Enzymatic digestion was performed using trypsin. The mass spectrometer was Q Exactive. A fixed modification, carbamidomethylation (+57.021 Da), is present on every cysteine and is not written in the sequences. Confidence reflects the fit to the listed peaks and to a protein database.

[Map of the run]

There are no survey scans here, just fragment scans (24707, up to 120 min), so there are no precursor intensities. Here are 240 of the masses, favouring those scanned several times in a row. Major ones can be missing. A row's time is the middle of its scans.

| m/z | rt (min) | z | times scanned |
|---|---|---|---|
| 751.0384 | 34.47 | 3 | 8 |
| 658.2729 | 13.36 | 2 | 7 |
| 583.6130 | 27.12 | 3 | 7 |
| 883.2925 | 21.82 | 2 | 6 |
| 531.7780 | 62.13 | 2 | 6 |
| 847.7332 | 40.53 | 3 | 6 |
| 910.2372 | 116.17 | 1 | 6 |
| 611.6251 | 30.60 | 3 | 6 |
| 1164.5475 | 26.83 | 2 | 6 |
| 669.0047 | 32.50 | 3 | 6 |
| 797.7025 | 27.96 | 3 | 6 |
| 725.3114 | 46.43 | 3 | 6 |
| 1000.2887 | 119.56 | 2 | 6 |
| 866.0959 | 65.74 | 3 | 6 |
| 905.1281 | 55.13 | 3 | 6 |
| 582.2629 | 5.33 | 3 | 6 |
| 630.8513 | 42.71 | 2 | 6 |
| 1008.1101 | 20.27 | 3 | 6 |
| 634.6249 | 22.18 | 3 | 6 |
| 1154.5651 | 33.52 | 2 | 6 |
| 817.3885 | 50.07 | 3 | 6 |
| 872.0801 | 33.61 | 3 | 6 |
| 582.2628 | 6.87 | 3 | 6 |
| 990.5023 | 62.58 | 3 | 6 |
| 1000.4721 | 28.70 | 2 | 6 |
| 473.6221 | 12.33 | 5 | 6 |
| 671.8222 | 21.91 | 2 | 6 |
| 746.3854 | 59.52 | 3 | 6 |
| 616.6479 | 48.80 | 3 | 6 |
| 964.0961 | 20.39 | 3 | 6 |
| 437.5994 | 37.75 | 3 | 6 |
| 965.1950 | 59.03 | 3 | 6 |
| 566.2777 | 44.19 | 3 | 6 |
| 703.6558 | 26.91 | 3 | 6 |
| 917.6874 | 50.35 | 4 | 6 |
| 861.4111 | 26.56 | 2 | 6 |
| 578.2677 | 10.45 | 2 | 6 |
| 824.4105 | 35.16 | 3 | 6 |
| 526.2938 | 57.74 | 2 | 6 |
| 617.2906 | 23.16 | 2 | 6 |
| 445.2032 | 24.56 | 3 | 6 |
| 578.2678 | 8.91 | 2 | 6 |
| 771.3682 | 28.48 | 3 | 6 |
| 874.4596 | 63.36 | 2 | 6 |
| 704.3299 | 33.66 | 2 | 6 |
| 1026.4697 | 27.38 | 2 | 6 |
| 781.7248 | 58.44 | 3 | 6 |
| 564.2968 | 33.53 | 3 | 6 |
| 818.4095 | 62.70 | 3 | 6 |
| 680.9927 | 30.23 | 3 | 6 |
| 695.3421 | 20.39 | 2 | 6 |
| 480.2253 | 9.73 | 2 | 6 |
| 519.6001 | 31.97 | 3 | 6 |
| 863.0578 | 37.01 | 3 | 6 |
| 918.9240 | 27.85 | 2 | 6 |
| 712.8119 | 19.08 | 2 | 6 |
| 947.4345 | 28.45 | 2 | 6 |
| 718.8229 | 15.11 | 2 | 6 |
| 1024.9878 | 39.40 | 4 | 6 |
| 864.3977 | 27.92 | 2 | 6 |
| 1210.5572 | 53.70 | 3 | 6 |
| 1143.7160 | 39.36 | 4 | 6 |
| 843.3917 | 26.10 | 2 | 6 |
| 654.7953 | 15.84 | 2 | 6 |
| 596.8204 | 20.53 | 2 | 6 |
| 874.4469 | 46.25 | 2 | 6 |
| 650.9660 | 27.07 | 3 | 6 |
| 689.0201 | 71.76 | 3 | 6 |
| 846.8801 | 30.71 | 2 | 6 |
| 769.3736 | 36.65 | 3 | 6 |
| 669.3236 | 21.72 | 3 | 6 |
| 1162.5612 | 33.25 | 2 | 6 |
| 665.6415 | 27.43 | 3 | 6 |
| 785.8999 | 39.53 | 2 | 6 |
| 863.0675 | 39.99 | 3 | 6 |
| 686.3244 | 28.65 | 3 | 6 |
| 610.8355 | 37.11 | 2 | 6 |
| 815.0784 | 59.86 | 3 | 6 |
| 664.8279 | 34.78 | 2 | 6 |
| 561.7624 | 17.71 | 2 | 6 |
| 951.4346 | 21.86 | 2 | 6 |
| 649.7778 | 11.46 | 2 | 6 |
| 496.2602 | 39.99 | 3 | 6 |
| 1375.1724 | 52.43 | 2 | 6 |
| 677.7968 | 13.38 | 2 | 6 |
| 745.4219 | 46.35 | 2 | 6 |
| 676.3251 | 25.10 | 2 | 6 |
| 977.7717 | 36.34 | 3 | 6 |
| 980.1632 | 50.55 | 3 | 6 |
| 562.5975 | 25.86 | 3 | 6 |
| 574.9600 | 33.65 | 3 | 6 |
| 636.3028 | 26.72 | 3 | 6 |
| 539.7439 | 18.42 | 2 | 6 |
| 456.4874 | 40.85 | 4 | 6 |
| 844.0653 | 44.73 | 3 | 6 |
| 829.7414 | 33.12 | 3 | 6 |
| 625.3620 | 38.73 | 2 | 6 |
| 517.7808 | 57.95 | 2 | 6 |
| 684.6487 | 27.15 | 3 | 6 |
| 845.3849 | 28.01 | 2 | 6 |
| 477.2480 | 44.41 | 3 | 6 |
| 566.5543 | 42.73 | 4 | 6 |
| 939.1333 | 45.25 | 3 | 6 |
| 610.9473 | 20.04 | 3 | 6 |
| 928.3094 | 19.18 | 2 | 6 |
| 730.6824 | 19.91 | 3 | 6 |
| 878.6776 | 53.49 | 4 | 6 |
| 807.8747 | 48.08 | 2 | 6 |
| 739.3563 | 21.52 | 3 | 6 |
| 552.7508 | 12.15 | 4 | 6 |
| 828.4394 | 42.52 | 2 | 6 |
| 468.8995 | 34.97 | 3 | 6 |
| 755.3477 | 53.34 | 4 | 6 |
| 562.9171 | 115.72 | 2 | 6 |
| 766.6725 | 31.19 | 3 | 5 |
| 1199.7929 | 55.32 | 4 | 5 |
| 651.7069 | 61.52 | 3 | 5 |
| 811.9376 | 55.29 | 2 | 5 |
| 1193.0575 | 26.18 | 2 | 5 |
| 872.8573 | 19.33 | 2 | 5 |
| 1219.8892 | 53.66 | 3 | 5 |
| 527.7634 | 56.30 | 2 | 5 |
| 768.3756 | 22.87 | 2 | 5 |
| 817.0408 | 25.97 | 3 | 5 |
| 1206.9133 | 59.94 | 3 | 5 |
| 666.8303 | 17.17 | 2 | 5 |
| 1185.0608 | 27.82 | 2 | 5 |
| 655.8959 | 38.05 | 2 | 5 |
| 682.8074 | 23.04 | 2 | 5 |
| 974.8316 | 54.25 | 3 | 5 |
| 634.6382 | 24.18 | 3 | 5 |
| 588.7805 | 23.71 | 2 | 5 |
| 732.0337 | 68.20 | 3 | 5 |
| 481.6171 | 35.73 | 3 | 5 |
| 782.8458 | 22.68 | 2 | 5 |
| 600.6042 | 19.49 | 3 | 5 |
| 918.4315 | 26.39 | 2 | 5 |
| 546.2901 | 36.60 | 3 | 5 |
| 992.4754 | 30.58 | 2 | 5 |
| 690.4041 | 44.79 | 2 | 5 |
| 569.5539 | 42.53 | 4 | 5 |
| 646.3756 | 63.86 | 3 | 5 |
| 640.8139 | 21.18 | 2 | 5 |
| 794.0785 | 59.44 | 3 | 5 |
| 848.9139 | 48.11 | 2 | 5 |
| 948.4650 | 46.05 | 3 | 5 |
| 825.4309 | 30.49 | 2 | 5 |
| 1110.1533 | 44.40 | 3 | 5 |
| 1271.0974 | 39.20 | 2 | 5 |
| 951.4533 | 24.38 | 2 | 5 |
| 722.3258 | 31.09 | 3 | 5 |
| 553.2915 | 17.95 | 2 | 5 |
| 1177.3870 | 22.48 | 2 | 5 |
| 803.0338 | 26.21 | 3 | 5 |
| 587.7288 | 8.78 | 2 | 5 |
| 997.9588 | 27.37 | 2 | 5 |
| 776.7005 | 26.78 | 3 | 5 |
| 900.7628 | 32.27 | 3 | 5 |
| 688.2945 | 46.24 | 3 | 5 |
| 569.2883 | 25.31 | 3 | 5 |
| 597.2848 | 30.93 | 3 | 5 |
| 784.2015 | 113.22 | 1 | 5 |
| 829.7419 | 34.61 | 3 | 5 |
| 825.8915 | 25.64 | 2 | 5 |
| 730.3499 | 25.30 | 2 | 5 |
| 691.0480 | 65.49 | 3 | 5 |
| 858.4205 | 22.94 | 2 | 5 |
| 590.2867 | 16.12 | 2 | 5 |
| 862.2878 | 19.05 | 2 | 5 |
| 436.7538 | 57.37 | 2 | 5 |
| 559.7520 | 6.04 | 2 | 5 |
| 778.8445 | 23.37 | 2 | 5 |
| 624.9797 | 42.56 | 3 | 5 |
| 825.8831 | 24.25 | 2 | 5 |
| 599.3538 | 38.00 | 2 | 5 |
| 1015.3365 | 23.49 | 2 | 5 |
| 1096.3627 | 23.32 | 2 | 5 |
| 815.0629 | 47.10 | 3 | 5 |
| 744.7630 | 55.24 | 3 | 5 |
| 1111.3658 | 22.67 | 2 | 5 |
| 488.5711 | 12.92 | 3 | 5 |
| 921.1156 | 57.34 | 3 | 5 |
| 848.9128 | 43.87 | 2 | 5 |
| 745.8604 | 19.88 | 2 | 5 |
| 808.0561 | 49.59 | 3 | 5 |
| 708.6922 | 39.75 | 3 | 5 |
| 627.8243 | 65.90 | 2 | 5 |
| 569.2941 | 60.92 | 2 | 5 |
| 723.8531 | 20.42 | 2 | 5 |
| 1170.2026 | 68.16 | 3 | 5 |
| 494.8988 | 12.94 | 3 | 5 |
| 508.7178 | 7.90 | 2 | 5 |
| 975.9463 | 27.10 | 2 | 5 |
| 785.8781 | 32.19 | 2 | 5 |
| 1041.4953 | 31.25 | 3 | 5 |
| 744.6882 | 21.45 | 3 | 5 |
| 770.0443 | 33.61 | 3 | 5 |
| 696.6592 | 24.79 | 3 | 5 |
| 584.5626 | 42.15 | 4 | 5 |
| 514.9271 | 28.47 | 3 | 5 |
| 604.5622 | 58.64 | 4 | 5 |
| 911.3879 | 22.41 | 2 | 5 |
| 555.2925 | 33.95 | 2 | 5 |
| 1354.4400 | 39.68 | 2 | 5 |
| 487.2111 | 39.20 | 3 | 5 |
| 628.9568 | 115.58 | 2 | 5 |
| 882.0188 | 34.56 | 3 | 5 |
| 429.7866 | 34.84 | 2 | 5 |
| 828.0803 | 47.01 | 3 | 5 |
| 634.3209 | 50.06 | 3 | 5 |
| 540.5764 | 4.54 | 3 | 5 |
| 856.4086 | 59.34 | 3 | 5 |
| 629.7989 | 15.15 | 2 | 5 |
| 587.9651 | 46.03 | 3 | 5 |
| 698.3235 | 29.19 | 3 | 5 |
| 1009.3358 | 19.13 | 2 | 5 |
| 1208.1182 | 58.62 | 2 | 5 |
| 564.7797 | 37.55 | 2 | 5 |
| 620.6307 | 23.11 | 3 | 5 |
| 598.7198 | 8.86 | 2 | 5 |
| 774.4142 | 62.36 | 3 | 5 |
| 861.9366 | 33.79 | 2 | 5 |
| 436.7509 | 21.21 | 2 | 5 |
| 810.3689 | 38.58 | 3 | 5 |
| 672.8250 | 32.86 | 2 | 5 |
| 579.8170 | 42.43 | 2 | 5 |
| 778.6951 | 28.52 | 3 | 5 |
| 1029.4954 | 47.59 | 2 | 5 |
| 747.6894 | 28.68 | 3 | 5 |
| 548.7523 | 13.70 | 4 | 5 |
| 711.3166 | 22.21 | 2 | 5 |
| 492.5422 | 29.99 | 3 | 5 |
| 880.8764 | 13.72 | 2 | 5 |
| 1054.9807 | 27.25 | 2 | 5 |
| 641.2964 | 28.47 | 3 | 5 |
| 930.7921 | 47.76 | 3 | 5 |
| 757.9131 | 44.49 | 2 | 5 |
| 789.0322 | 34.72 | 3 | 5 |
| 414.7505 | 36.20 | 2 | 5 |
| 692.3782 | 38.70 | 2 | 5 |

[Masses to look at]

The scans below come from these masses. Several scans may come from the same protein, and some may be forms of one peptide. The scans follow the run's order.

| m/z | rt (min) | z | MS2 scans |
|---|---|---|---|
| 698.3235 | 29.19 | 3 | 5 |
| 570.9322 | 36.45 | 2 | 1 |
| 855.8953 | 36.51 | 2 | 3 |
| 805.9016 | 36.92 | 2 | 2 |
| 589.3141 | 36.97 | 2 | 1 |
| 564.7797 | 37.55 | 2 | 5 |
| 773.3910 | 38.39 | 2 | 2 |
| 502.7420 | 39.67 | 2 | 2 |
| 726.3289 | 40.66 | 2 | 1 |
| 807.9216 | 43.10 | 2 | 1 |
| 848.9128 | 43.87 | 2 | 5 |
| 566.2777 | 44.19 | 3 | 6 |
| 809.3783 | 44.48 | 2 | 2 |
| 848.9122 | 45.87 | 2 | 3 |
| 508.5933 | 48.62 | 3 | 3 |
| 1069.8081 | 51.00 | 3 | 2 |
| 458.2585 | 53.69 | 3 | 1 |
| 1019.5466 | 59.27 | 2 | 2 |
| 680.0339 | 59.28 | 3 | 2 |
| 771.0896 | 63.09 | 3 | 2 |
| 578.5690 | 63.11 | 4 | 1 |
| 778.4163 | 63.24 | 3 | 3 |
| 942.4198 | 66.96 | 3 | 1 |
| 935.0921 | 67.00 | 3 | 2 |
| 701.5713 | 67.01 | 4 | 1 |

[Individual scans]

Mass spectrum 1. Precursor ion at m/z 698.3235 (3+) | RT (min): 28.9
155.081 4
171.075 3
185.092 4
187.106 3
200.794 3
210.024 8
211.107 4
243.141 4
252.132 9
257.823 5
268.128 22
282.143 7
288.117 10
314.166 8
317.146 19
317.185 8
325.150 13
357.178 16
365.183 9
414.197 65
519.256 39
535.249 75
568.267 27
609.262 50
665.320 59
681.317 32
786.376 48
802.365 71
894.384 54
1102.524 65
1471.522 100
Identified fragments:
y9+ 894.384
Suggested sequence: NNGVYIVYM(+15.99)GAADSSNDGTK isolated at M+1
Assignment confidence: 40%
Also possible: SPKDSEQSVHREEHDANK, probability 15%; NN(+0.98)GVYIVYM(+15.99)GAADSSNDGTK, probability 10%; other, probability 35%

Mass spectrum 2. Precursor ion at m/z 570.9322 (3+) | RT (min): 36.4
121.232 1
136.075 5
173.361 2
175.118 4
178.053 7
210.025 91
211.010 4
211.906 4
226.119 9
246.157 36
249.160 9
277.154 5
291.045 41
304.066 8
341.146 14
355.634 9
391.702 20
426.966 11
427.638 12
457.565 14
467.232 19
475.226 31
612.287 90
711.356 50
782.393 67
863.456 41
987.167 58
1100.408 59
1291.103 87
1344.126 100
Identified fragments:
y1+ +R 175.118
y2+ +A 246.157
y4+ +ND 475.226
y5+ +H 612.287
y6+ +V 711.356
y7+ +A 782.393
y7++ 391.702
internal PQD 341.146
Imm-Y 136.075
Suggested sequence: (-17.03)-QNSPQDYLAVHNDAR
Assignment confidence: 90%
Also possible: none found

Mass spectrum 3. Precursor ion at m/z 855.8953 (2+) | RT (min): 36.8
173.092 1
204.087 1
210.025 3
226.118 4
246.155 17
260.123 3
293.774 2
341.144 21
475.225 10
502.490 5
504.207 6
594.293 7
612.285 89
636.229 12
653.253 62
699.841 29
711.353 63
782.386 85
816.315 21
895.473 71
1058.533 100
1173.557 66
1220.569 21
Same neutral mass as scan 2, in a different charge state and at about the same time. Recurring here: scan 2's y2+, y4+, y5+, y6+ and y7+.
Identified fragments:
y2+ +AR 246.155
y4+ +ND 475.225
y5+ +H 612.285
y6+ +V 711.353
y7+ +A 782.386
y8+ +L 895.473
y9+ +Y 1058.533
y10+ +D 1173.557
y12++ +PQ 699.841
b6+ 653.253
b7+ +Y 816.315
b6-NH3+ 636.229
internal PQ 226.118
internal PQD 341.144
internal PQDY 504.207
Suggested sequence: (-17.03)-QNSPQDYLAVHNDAR
Assignment confidence: 99%
Also possible: none found

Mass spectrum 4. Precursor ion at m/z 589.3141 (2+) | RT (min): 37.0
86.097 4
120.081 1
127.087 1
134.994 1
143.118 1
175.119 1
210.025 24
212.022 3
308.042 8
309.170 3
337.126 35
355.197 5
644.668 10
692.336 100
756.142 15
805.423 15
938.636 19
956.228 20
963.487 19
Identified fragments:
y1+ +R 175.119
y6+ 692.336
y7+ +I 805.423
y9+ +GT 963.487
b4-H2O+ 355.197
Imm-L/I 86.097
Imm-F 120.081
Suggested sequence: LTGTIPESFGR
Assignment confidence: 90%
Also possible: none found

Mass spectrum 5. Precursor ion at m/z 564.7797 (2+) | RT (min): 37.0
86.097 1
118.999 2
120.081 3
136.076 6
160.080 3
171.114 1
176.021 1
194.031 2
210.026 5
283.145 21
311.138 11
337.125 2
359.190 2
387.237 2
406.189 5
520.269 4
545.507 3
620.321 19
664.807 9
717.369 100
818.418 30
Identified fragments:
y3+ +CAR 406.189
y5+ +TI 620.321
y6+ +P 717.369
y6++ 359.190
y7+ +T 818.418
b2+ +FY 311.138
a2+ 283.145
Imm-L/I 86.097
Imm-F 120.081
Imm-Y 136.076
Suggested sequence: FYTPTICAR
Assignment confidence: 99%
Also possible: none found

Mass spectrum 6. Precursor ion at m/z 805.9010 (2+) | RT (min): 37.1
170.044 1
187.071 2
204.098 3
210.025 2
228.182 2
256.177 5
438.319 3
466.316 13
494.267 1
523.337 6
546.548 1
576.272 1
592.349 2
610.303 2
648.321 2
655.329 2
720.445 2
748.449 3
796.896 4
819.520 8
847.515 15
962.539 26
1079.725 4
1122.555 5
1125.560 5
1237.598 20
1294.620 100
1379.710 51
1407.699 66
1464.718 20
Identified fragments:
y2+ +GQ 204.098
b2+ +RV 256.177
b4+ +PI 466.316
b5+ +G 523.337
b7+ +PQ 748.449
b8+ +V 847.515
b9+ +D 962.539
b10+ +C 1122.555
b11+ +D 1237.598
b12+ +G 1294.620
b13+ +I 1407.699
b14+ +G 1464.718
y2-NH3+ 187.071
b11-H2O++ 610.303
a2+ 228.182
a4+ 438.319
a8+ 819.520
a13+ 1379.710
precursor-H2O++ 796.896
internal PIGPQV 592.349
Suggested sequence: RVPIGPQVDCDGIGQ
Assignment confidence: 99%
Also possible: none found

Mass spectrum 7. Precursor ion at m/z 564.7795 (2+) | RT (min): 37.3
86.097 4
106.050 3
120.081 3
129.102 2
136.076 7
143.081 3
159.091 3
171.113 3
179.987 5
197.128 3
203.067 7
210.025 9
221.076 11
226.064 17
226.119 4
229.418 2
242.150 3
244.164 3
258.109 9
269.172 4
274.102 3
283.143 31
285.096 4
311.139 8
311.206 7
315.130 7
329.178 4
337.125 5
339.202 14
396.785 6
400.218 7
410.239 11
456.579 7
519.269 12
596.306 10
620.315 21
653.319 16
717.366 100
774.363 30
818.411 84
The same precursor as scan 5 and at about the same time. Recurring here: that scan's b2+, y5+, y6+ and y7+.
Identified fragments:
y4+ 519.269
y5+ +T 620.315
y6+ +P 717.366
y7+ +T 818.411
b2+ +FY 311.139
a2+ 283.143
Imm-L/I 86.097
Imm-F 120.081
Imm-Y 136.076
Suggested sequence: FYTPTICAR
Assignment confidence: 95%
Also possible: none found

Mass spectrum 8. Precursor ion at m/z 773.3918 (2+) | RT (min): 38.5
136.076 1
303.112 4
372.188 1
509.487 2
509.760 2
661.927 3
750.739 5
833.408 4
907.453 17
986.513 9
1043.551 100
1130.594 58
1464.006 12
Identified fragments:
y8+ 833.408
y10+ +PL 1043.551
y11+ +S 1130.594
b3+ +MGN 303.112
internal GNIS 372.188
Suggested sequence: MGNISPLTGSNGEIR
Assignment confidence: 90%
Also possible: none found

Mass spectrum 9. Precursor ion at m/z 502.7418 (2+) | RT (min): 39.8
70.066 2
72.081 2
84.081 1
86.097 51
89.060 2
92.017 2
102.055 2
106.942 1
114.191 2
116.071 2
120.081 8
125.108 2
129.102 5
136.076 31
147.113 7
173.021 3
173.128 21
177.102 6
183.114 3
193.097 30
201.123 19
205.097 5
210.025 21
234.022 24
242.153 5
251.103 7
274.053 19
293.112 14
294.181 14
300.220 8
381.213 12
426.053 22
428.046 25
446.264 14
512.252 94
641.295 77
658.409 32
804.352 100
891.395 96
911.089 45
Identified fragments:
y1+ +K 147.113
y2+ +F 294.181
y3+ +S 381.213
y4+ +M 512.252
y5+ +E 641.295
y6+ +Y 804.352
y7+ +S 891.395
b2+ +LS 201.123
y1-H2O+ 129.102
b2-H2O+ 183.114
a2+ 173.128
internal SY 251.103
internal YE 293.112
Imm-K-NH3 84.081
Imm-L/I 86.097
Imm-E 102.055
Imm-F 120.081
Imm-Y 136.076
Suggested sequence: LSYEMSFK
Assignment confidence: 99%
Also possible: none found

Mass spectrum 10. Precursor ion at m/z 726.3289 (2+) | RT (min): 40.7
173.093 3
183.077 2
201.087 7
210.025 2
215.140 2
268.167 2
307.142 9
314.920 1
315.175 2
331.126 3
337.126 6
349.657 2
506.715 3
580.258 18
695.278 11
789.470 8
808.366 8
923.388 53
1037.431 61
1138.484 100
Identified fragments:
y2+ +CK 307.142
y4+ +CL 580.258
y5+ +D 695.278
y6+ +L 808.366
y7+ +D 923.388
y8+ +N 1037.431
y9+ +T 1138.484
b2+ +EA 201.087
b2-H2O+ 183.077
a2+ 173.093
internal IT 215.140
internal TND 331.126
Suggested sequence: EAITNDLDCLCK
Assignment confidence: 99%
Also possible: none found

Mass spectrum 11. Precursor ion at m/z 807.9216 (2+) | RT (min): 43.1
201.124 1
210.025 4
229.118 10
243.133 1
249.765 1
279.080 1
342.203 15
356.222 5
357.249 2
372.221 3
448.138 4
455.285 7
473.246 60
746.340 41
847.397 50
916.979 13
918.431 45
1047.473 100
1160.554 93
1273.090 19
Identified fragments:
y4+ 473.246
y7+ +GTD 746.340
y8+ +T 847.397
y9+ +A 918.431
y10+ +E 1047.473
y11+ +L 1160.554
b2+ +VE 229.118
b3+ +I 342.203
b4+ +L 455.285
a2+ 201.124
internal EI 243.133
Suggested sequence: VEILLEATGTDPNSR
Assignment confidence: 99%
Also possible: none found

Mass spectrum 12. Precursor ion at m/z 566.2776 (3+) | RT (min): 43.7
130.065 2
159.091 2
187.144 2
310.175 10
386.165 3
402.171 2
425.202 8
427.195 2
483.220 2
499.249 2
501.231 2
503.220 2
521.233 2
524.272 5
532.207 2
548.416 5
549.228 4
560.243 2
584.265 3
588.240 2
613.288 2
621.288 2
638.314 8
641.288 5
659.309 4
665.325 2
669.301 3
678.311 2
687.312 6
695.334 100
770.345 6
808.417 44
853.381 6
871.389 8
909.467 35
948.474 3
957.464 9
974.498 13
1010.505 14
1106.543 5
Identified fragments:
y2+ +YK 310.175
y3+ +D 425.202
y4+ +V 524.272
y5+ +N 638.314
y6+ +G 695.334
y7+ +I 808.417
y8+ +T 909.467
y9+ +T 1010.505
b6+ 501.231
b7+ +W 687.312
y5-NH3+ 621.288
y6-NH3+ 678.311
b6-H2O+ 483.220
b7-H2O+ 669.301
b8-H2O+ 770.345
b9-H2O+ 871.389
internal GNVD 386.165
Imm-W 159.091
Suggested sequence: VGESAGWTTIGNVDYK
Assignment confidence: 99%
Also possible: none found

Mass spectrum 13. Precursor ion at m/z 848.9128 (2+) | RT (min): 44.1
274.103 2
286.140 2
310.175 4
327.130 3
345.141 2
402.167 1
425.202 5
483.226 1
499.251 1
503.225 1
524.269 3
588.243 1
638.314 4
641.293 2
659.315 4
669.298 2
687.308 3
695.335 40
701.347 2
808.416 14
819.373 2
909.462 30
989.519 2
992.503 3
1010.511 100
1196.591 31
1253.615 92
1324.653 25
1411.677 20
The same neutral mass as scan 12, in a different charge state and at about the same time. Recurring here: scan 12's y2+, y3+, y4+, y5+, y6+, y7+, y8+ and y9+.
Identified fragments:
y2+ +YK 310.175
y3+ +D 425.202
y4+ +V 524.269
y5+ +N 638.314
y6+ +G 695.335
y7+ +I 808.416
y8+ +T 909.462
y9+ +T 1010.511
y10+ +W 1196.591
y11+ +G 1253.615
y12+ +A 1324.653
y13+ +S 1411.677
b3+ +VGE 286.140
b7+ 687.308
y9-H2O+ 992.503
b7-H2O+ 669.298
a7+ 659.315
internal GES 274.103
internal GESA 345.141
Suggested sequence: VGESAGWTTIGNVDYK
Assignment confidence: 99%
Also possible: none found

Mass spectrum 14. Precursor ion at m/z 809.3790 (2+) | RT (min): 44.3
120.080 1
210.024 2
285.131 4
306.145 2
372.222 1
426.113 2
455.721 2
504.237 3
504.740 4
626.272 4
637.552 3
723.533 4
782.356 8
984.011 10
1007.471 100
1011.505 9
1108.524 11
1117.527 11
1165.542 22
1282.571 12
Identified fragments:
y5+ 626.272
y7+ +GV 782.356
y8++ +Q 455.721
y9+ +P 1007.471
y9++ 504.237
y10+ +T 1108.524
y11+ +G 1165.542
b3+ +FAS 306.145
Imm-F 120.080
Suggested sequence: FASFGTPQGVCGSFR
Assignment confidence: 99%
Also possible: none found

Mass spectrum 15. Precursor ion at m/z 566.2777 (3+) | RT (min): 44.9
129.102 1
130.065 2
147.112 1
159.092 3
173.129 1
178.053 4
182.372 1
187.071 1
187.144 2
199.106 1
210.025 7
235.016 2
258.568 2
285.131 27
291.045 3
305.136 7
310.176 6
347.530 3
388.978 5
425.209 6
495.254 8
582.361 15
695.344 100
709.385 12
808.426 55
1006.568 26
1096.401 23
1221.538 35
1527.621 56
Same neutral mass as scan 13, in a different charge state. Recurring here: scan 13's y2+, y3+, y6+ and y7+.
Identified fragments:
y1+ +K 147.112
y2+ +Y 310.176
y3+ +D 425.209
y6+ +GNV 695.344
y7+ +I 808.426
a2+ 129.102
internal GE 187.071
Imm-W 159.092
Suggested sequence: VGESAGWTTIGNVDYK
Assignment confidence: 90%
Also possible: none found

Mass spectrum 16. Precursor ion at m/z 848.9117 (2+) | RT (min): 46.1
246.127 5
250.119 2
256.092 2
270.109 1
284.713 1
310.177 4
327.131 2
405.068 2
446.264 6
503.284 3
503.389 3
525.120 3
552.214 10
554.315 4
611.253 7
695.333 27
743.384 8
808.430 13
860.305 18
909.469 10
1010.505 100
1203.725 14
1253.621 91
Same neutral mass as scan 12, at another charge, but 2 min later. Recurring here: that scan's y2+, y6+, y7+, y8+ and y9+.
Identified fragments:
y2+ +YK 310.177
y6+ 695.333
y7+ +I 808.430
y8+ +T 909.469
y9+ +T 1010.505
y11+ +GW 1253.621
Suggested sequence: VGESAGWTTIGNVDYK
Assignment confidence: 90%
Also possible: none found

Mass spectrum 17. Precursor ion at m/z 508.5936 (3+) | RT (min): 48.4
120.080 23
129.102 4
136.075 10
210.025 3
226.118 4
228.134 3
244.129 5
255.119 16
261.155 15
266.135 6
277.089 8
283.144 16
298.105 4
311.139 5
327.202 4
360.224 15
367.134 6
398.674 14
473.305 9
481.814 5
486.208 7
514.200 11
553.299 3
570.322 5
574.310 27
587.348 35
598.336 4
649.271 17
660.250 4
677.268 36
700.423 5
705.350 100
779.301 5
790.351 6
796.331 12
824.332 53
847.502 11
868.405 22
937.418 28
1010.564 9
Identified fragments:
y2+ +NK 261.155
y3+ +V 360.224
y4+ +L 473.305
y5+ +N 587.348
y6+ +I 700.423
y7+ +F 847.502
y8+ +Y 1010.564
y9++ +H 574.310
b4+ 514.200
b5+ +Y 677.268
b6+ +F 824.332
b7+ +I 937.418
y1-H2O+ 129.102
y2-NH3+ 244.129
y5-NH3+ 570.322
a4+ 486.208
a5+ 649.271
internal IN 228.134
internal YF-CO 283.144
internal YF 311.139
internal NLV 327.202
internal DNH 367.134
Imm-F 120.080
Imm-Y 136.075
Suggested sequence: FDNHYFINLVNK
Assignment confidence: 99%
Also possible: none found

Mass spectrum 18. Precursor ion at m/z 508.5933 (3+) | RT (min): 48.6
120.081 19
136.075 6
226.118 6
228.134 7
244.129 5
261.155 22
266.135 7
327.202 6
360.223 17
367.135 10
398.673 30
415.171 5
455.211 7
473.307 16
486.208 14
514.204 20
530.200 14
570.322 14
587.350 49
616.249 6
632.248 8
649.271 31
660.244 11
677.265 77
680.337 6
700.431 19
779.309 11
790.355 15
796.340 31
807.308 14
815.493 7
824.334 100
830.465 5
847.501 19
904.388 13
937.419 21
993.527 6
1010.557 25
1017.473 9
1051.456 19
The same precursor as scan 17 and at about the same time. Recurring here: that scan's b7+, y2+, y3+, y4+, y5+, y6+, y7+ and y8+.
Identified fragments:
y2+ +NK 261.155
y3+ +V 360.223
y4+ +L 473.307
y5+ +N 587.350
y6+ +I 700.431
y7+ +F 847.501
y8+ +Y 1010.557
b4+ 514.204
b5+ +Y 677.265
b6+ +F 824.334
b7+ +I 937.419
b8+ +N 1051.456
y2-NH3+ 244.129
y5-NH3+ 570.322
b5-NH3+ 660.244
b6-NH3+ 807.308
a4+ 486.208
a5+ 649.271
a6+ 796.340
internal IN 228.134
internal NLV 327.202
internal DNH 367.135
internal NHY 415.171
internal DNHY 530.200
Imm-F 120.081
Imm-Y 136.075
Suggested sequence: FDNHYFINLVNK
Assignment confidence: 99%
Also possible: none found

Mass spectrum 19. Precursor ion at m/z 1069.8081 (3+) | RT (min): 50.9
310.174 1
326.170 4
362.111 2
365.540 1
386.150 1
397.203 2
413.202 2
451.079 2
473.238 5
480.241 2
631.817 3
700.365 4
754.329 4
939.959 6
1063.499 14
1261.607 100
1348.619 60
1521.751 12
Identified fragments:
y2+ +YK 310.174
y3+ +Y 473.238
y5+ +NI 700.365
y8+ +TFD 1063.499
y10+ +PT 1261.607
y11+ +S 1348.619
b3+ +SNC 362.111
internal PLD 326.170
internal CPQ 386.150
internal PLDA 397.203
internal DISP 413.202
Suggested sequence: SNCPQSGSDNDISPLDATSPTTFDNIYYK
Assignment confidence: 90%
Also possible: none found

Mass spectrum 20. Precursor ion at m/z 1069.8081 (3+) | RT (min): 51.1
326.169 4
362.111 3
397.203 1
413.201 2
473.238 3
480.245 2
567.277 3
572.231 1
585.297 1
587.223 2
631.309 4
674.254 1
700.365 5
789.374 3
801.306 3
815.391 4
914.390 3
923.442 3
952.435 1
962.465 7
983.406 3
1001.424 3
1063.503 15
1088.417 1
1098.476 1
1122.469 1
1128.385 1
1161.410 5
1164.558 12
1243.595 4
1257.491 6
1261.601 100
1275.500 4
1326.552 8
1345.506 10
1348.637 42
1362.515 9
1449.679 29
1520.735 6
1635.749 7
Same precursor as scan 19 and at about the same time. Recurring here: that scan's b3+, y3+, y5+, y8+, y10+ and y11+.
Identified fragments:
y3+ +YYK 473.238
y5+ +NI 700.365
y6+ +D 815.391
y7+ +F 962.465
y8+ +T 1063.503
y9+ +T 1164.558
y10+ +P 1261.601
y10++ 631.309
y11+ +S 1348.637
y12+ +T 1449.679
y13+ +A 1520.735
y14+ +D 1635.749
y16++ +PL 923.442
b3+ +SNC 362.111
b5+ +PQ 587.223
b6+ +S 674.254
b12+ 1275.500
b13+ +S 1362.515
y10-H2O+ 1243.595
b12-H2O+ 1257.491
b13-NH3+ 1345.506
internal PLD 326.169
internal DISP 413.201
internal PQSGSD 572.231
Suggested sequence: SNCPQSGSDNDISPLDATSPTTFDNIYYK
Assignment confidence: 99%
Also possible: none found

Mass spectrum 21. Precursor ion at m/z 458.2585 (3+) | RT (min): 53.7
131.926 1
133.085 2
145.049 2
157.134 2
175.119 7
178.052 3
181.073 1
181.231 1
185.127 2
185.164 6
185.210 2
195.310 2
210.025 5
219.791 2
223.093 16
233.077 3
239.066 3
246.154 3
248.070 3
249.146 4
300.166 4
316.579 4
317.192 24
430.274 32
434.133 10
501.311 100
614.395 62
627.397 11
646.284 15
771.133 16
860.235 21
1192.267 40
Identified fragments:
y1+ +R 175.119
y2+ +A 246.154
y3+ +A 317.192
y4+ +I 430.274
y5+ +A 501.311
y3-NH3+ 300.166
internal AI-CO 157.134
internal AI 185.127
internal SC 248.070
internal SCAD 434.133
Suggested sequence: LISCADIVAIAAR
Assignment confidence: 80%
Also possible: LISCADVIAIAAR, probability 5%

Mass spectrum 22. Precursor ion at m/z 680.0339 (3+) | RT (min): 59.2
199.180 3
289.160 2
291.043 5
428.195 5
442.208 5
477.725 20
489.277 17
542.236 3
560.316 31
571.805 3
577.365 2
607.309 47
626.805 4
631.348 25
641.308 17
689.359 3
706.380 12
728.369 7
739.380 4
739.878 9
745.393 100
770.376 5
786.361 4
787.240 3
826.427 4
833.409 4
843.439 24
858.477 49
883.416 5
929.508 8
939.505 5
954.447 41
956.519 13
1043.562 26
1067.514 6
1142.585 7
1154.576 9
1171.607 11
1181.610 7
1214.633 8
Identified fragments:
y3+ +GGR 289.160
y5+ +SL 489.277
y6+ +A 560.316
y7+ +A 631.348
y8+ +N 745.393
y9+ +L 858.477
y10+ +A 929.508
y11+ +N 1043.562
y12+ +Q 1171.607
y8-NH3+ 728.369
y12-NH3+ 1154.576
a2+ 199.180
internal PAMQ 428.195
internal PAMQN 542.236
internal PAMQNV 641.308
Suggested sequence: LLPAMQNVQNALNAASLGGR
Assignment confidence: 90%
Also possible: none found
Another precursor seems to contribute: GGGSDWTYAWIHVPTFDK, 3+, precursor 679.65. Ions: y5+ 607.309, y6+ 706.380, y7+ 843.439, y8+ 956.519

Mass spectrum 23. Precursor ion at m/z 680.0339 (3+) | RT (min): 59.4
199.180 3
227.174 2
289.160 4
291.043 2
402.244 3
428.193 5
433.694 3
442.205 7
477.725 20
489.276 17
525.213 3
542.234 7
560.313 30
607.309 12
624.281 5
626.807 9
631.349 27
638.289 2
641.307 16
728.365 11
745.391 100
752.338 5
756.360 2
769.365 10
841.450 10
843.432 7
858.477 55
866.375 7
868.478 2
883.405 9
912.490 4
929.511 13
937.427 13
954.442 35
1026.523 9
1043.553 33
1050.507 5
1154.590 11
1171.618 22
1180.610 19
The same precursor as scan 22 and at about the same time. Shared peaks include scan 22's y5+, y6+, y7+, y8+, y9+, y10+, y11+ and y12+.
Identified fragments:
y3+ +GGR 289.160
y4+ +L 402.244
y5+ +S 489.276
y6+ +A 560.313
y7+ +A 631.349
y8+ +N 745.391
y9+ +L 858.477
y10+ +A 929.511
y11+ +N 1043.553
y12+ +Q 1171.618
b2+ +LL 227.174
b11+ 1180.610
y8-NH3+ 728.365
y9-NH3+ 841.450
y10-NH3+ 912.490
y11-NH3+ 1026.523
y12-NH3+ 1154.590
a2+ 199.180
internal PAMQ 428.193
internal PAMQN 542.234
internal PAMQNV 641.307
Suggested sequence: LLPAMQNVQNALNAASLGGR
Assignment confidence: 99%
Also possible: none found

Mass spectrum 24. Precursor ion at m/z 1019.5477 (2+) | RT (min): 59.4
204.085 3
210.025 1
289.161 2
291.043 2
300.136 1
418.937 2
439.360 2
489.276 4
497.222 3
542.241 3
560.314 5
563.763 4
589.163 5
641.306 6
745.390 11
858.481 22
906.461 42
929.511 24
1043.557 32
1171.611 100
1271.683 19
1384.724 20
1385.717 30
The same neutral mass as scan 22, in a different charge state and at about the same time. The peaks in common include that scan's y3+, y5+, y6+, y8+, y9+, y10+, y11+ and y12+.
Identified fragments:
y3+ +GGR 289.161
y5+ +SL 489.276
y6+ +A 560.314
y8+ +NA 745.390
y9+ +L 858.481
y10+ +A 929.511
y11+ +N 1043.557
y12+ +Q 1171.611
y14+ +NV 1384.724
y18++ 906.461
internal PAM 300.136
internal PAMQN 542.241
internal PAMQNV 641.306
y14+ iso1 1385.717
Suggested sequence: LLPAMQNVQNALNAASLGGR
Assignment confidence: 99%
Also possible: none found

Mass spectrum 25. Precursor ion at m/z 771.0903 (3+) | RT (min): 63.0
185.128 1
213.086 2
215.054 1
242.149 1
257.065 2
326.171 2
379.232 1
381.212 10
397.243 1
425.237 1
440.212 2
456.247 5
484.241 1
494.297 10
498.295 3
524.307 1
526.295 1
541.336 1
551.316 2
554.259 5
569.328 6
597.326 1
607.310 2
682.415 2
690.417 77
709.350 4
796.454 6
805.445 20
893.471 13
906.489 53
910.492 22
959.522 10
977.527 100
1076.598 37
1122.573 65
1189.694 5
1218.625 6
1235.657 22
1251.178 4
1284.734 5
Identified fragments:
y3+ +SFK 381.212
y4+ +I 494.297
y6+ +PV 690.417
y7+ +D 805.445
y8+ +T 906.489
y9+ +A 977.527
y10+ +V 1076.598
b2+ +AI 185.128
b3+ +G 242.149
b5+ +VD 456.247
b6+ +L 569.328
b7+ +L 682.415
b8+ +N 796.454
b9+ +N 910.492
b11+ +PD 1122.573
b12+ +L 1235.657
y9-H2O+ 959.522
b6-H2O+ 551.316
b9-NH3+ 893.471
b12-NH3+ 1218.625
a6+ 541.336
internal PD 213.086
internal PDL 326.171
internal PVIS 397.243
internal PDLV 425.237
internal NPDL 440.212
internal PDLVAT 597.326
Suggested sequence: AIGVDLLNNPDLVATDPVISFK
Assignment confidence: 99%
Also possible: none found

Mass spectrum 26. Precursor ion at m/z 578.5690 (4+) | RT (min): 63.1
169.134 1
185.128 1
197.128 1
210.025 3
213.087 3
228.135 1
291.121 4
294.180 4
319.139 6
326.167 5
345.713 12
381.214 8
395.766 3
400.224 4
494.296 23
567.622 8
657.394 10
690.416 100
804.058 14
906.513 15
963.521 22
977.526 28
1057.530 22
The same neutral mass as scan 25, at another charge and at about the same time. Recurring here: that scan's b2+, y3+, y4+, y6+ and y9+.
Identified fragments:
y2+ +FK 294.180
y3+ +S 381.214
y4+ +I 494.296
y6+ +PV 690.416
y6++ 345.713
y9+ +ATD 977.526
b2+ +AI 185.128
internal PV-CO 169.134
internal PV 197.128
internal PD 213.087
internal LN 228.135
Suggested sequence: AIGVDLLNNPDLVATDPVISFK
Assignment confidence: 90%
Also possible: none found

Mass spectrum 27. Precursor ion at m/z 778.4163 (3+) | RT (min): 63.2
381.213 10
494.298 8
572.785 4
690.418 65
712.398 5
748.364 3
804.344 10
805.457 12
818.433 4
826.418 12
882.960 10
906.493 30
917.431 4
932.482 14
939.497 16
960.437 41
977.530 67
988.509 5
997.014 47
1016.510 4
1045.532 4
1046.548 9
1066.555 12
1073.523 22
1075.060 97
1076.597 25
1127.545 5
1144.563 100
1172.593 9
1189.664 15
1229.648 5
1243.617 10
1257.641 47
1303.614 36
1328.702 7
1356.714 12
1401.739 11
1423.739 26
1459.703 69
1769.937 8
Identified fragments: -
Suggested sequence: unknown

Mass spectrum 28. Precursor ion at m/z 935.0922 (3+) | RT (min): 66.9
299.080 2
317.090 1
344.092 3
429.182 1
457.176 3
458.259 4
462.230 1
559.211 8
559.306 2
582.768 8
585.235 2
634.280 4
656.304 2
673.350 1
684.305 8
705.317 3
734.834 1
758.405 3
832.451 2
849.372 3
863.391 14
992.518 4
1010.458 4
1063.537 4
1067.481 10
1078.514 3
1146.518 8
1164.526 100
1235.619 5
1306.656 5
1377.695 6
Identified fragments:
y4+ 462.230
y6+ +GD 634.280
y7+ +A 705.317
y9+ +GT 863.391
y10+ +F 1010.458
y11+ +G 1067.481
y12+ +P 1164.526
y12++ 582.768
y13++ +F 656.304
y12-H2O+ 1146.518
Suggested sequence: GFYTYDAFIAAANSFPGFGTAGDDTAR
Assignment confidence: 90%
Also possible: none found

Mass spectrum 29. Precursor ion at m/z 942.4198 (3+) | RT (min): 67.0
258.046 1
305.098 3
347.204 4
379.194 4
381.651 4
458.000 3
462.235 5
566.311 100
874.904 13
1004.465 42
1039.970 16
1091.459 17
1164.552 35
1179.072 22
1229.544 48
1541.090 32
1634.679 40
Identified fragments: -
Suggested sequence: unassigned

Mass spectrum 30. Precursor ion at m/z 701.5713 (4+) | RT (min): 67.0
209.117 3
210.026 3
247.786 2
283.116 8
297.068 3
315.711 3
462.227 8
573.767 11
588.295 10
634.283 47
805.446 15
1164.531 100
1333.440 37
The same neutral mass as scan 28, at another charge and at about the same time. The peaks in common include scan 28's y4+, y6+ and y12+.
Identified fragments:
y4+ 462.227
y6+ +GD 634.283
y12+ 1164.531
y12-H2O++ 573.767
Suggested sequence: GFYTYDAFIAAANSFPGFGTAGDDTAR
Assignment confidence: 60%
Also possible: other, probability 40%

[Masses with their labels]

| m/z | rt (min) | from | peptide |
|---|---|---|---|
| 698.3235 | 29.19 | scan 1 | NNGVYIVYM(+15.99)GAADSSNDGTK isolated at M+1 (only a guess) |
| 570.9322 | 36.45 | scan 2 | (-17.03)-QNSPQDYLAVHNDAR |
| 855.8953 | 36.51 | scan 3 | (-17.03)-QNSPQDYLAVHNDAR |
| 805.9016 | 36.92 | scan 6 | RVPIGPQVDCDGIGQ |
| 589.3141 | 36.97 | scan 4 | LTGTIPESFGR |
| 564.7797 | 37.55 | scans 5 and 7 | FYTPTICAR |
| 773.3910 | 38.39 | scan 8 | MGNISPLTGSNGEIR |
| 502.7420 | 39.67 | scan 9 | LSYEMSFK |
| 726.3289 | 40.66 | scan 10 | EAITNDLDCLCK |
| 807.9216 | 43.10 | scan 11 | VEILLEATGTDPNSR |
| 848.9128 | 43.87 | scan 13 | VGESAGWTTIGNVDYK |
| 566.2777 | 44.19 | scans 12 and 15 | VGESAGWTTIGNVDYK |
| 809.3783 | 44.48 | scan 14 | FASFGTPQGVCGSFR |
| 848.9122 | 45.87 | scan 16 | VGESAGWTTIGNVDYK |
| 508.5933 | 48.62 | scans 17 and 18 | FDNHYFINLVNK |
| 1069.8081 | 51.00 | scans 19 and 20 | SNCPQSGSDNDISPLDATSPTTFDNIYYK |
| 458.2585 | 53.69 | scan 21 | LISCADIVAIAAR (uncertain) |
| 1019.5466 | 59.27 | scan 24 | LLPAMQNVQNALNAASLGGR |
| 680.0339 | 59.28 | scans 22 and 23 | LLPAMQNVQNALNAASLGGR |
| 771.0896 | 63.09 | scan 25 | AIGVDLLNNPDLVATDPVISFK |
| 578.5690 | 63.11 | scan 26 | AIGVDLLNNPDLVATDPVISFK |
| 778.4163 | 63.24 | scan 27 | unlabelled |
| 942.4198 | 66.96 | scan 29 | unlabelled |
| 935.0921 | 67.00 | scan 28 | GFYTYDAFIAAANSFPGFGTAGDDTAR |
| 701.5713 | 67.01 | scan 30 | GFYTYDAFIAAANSFPGFGTAGDDTAR (uncertain) |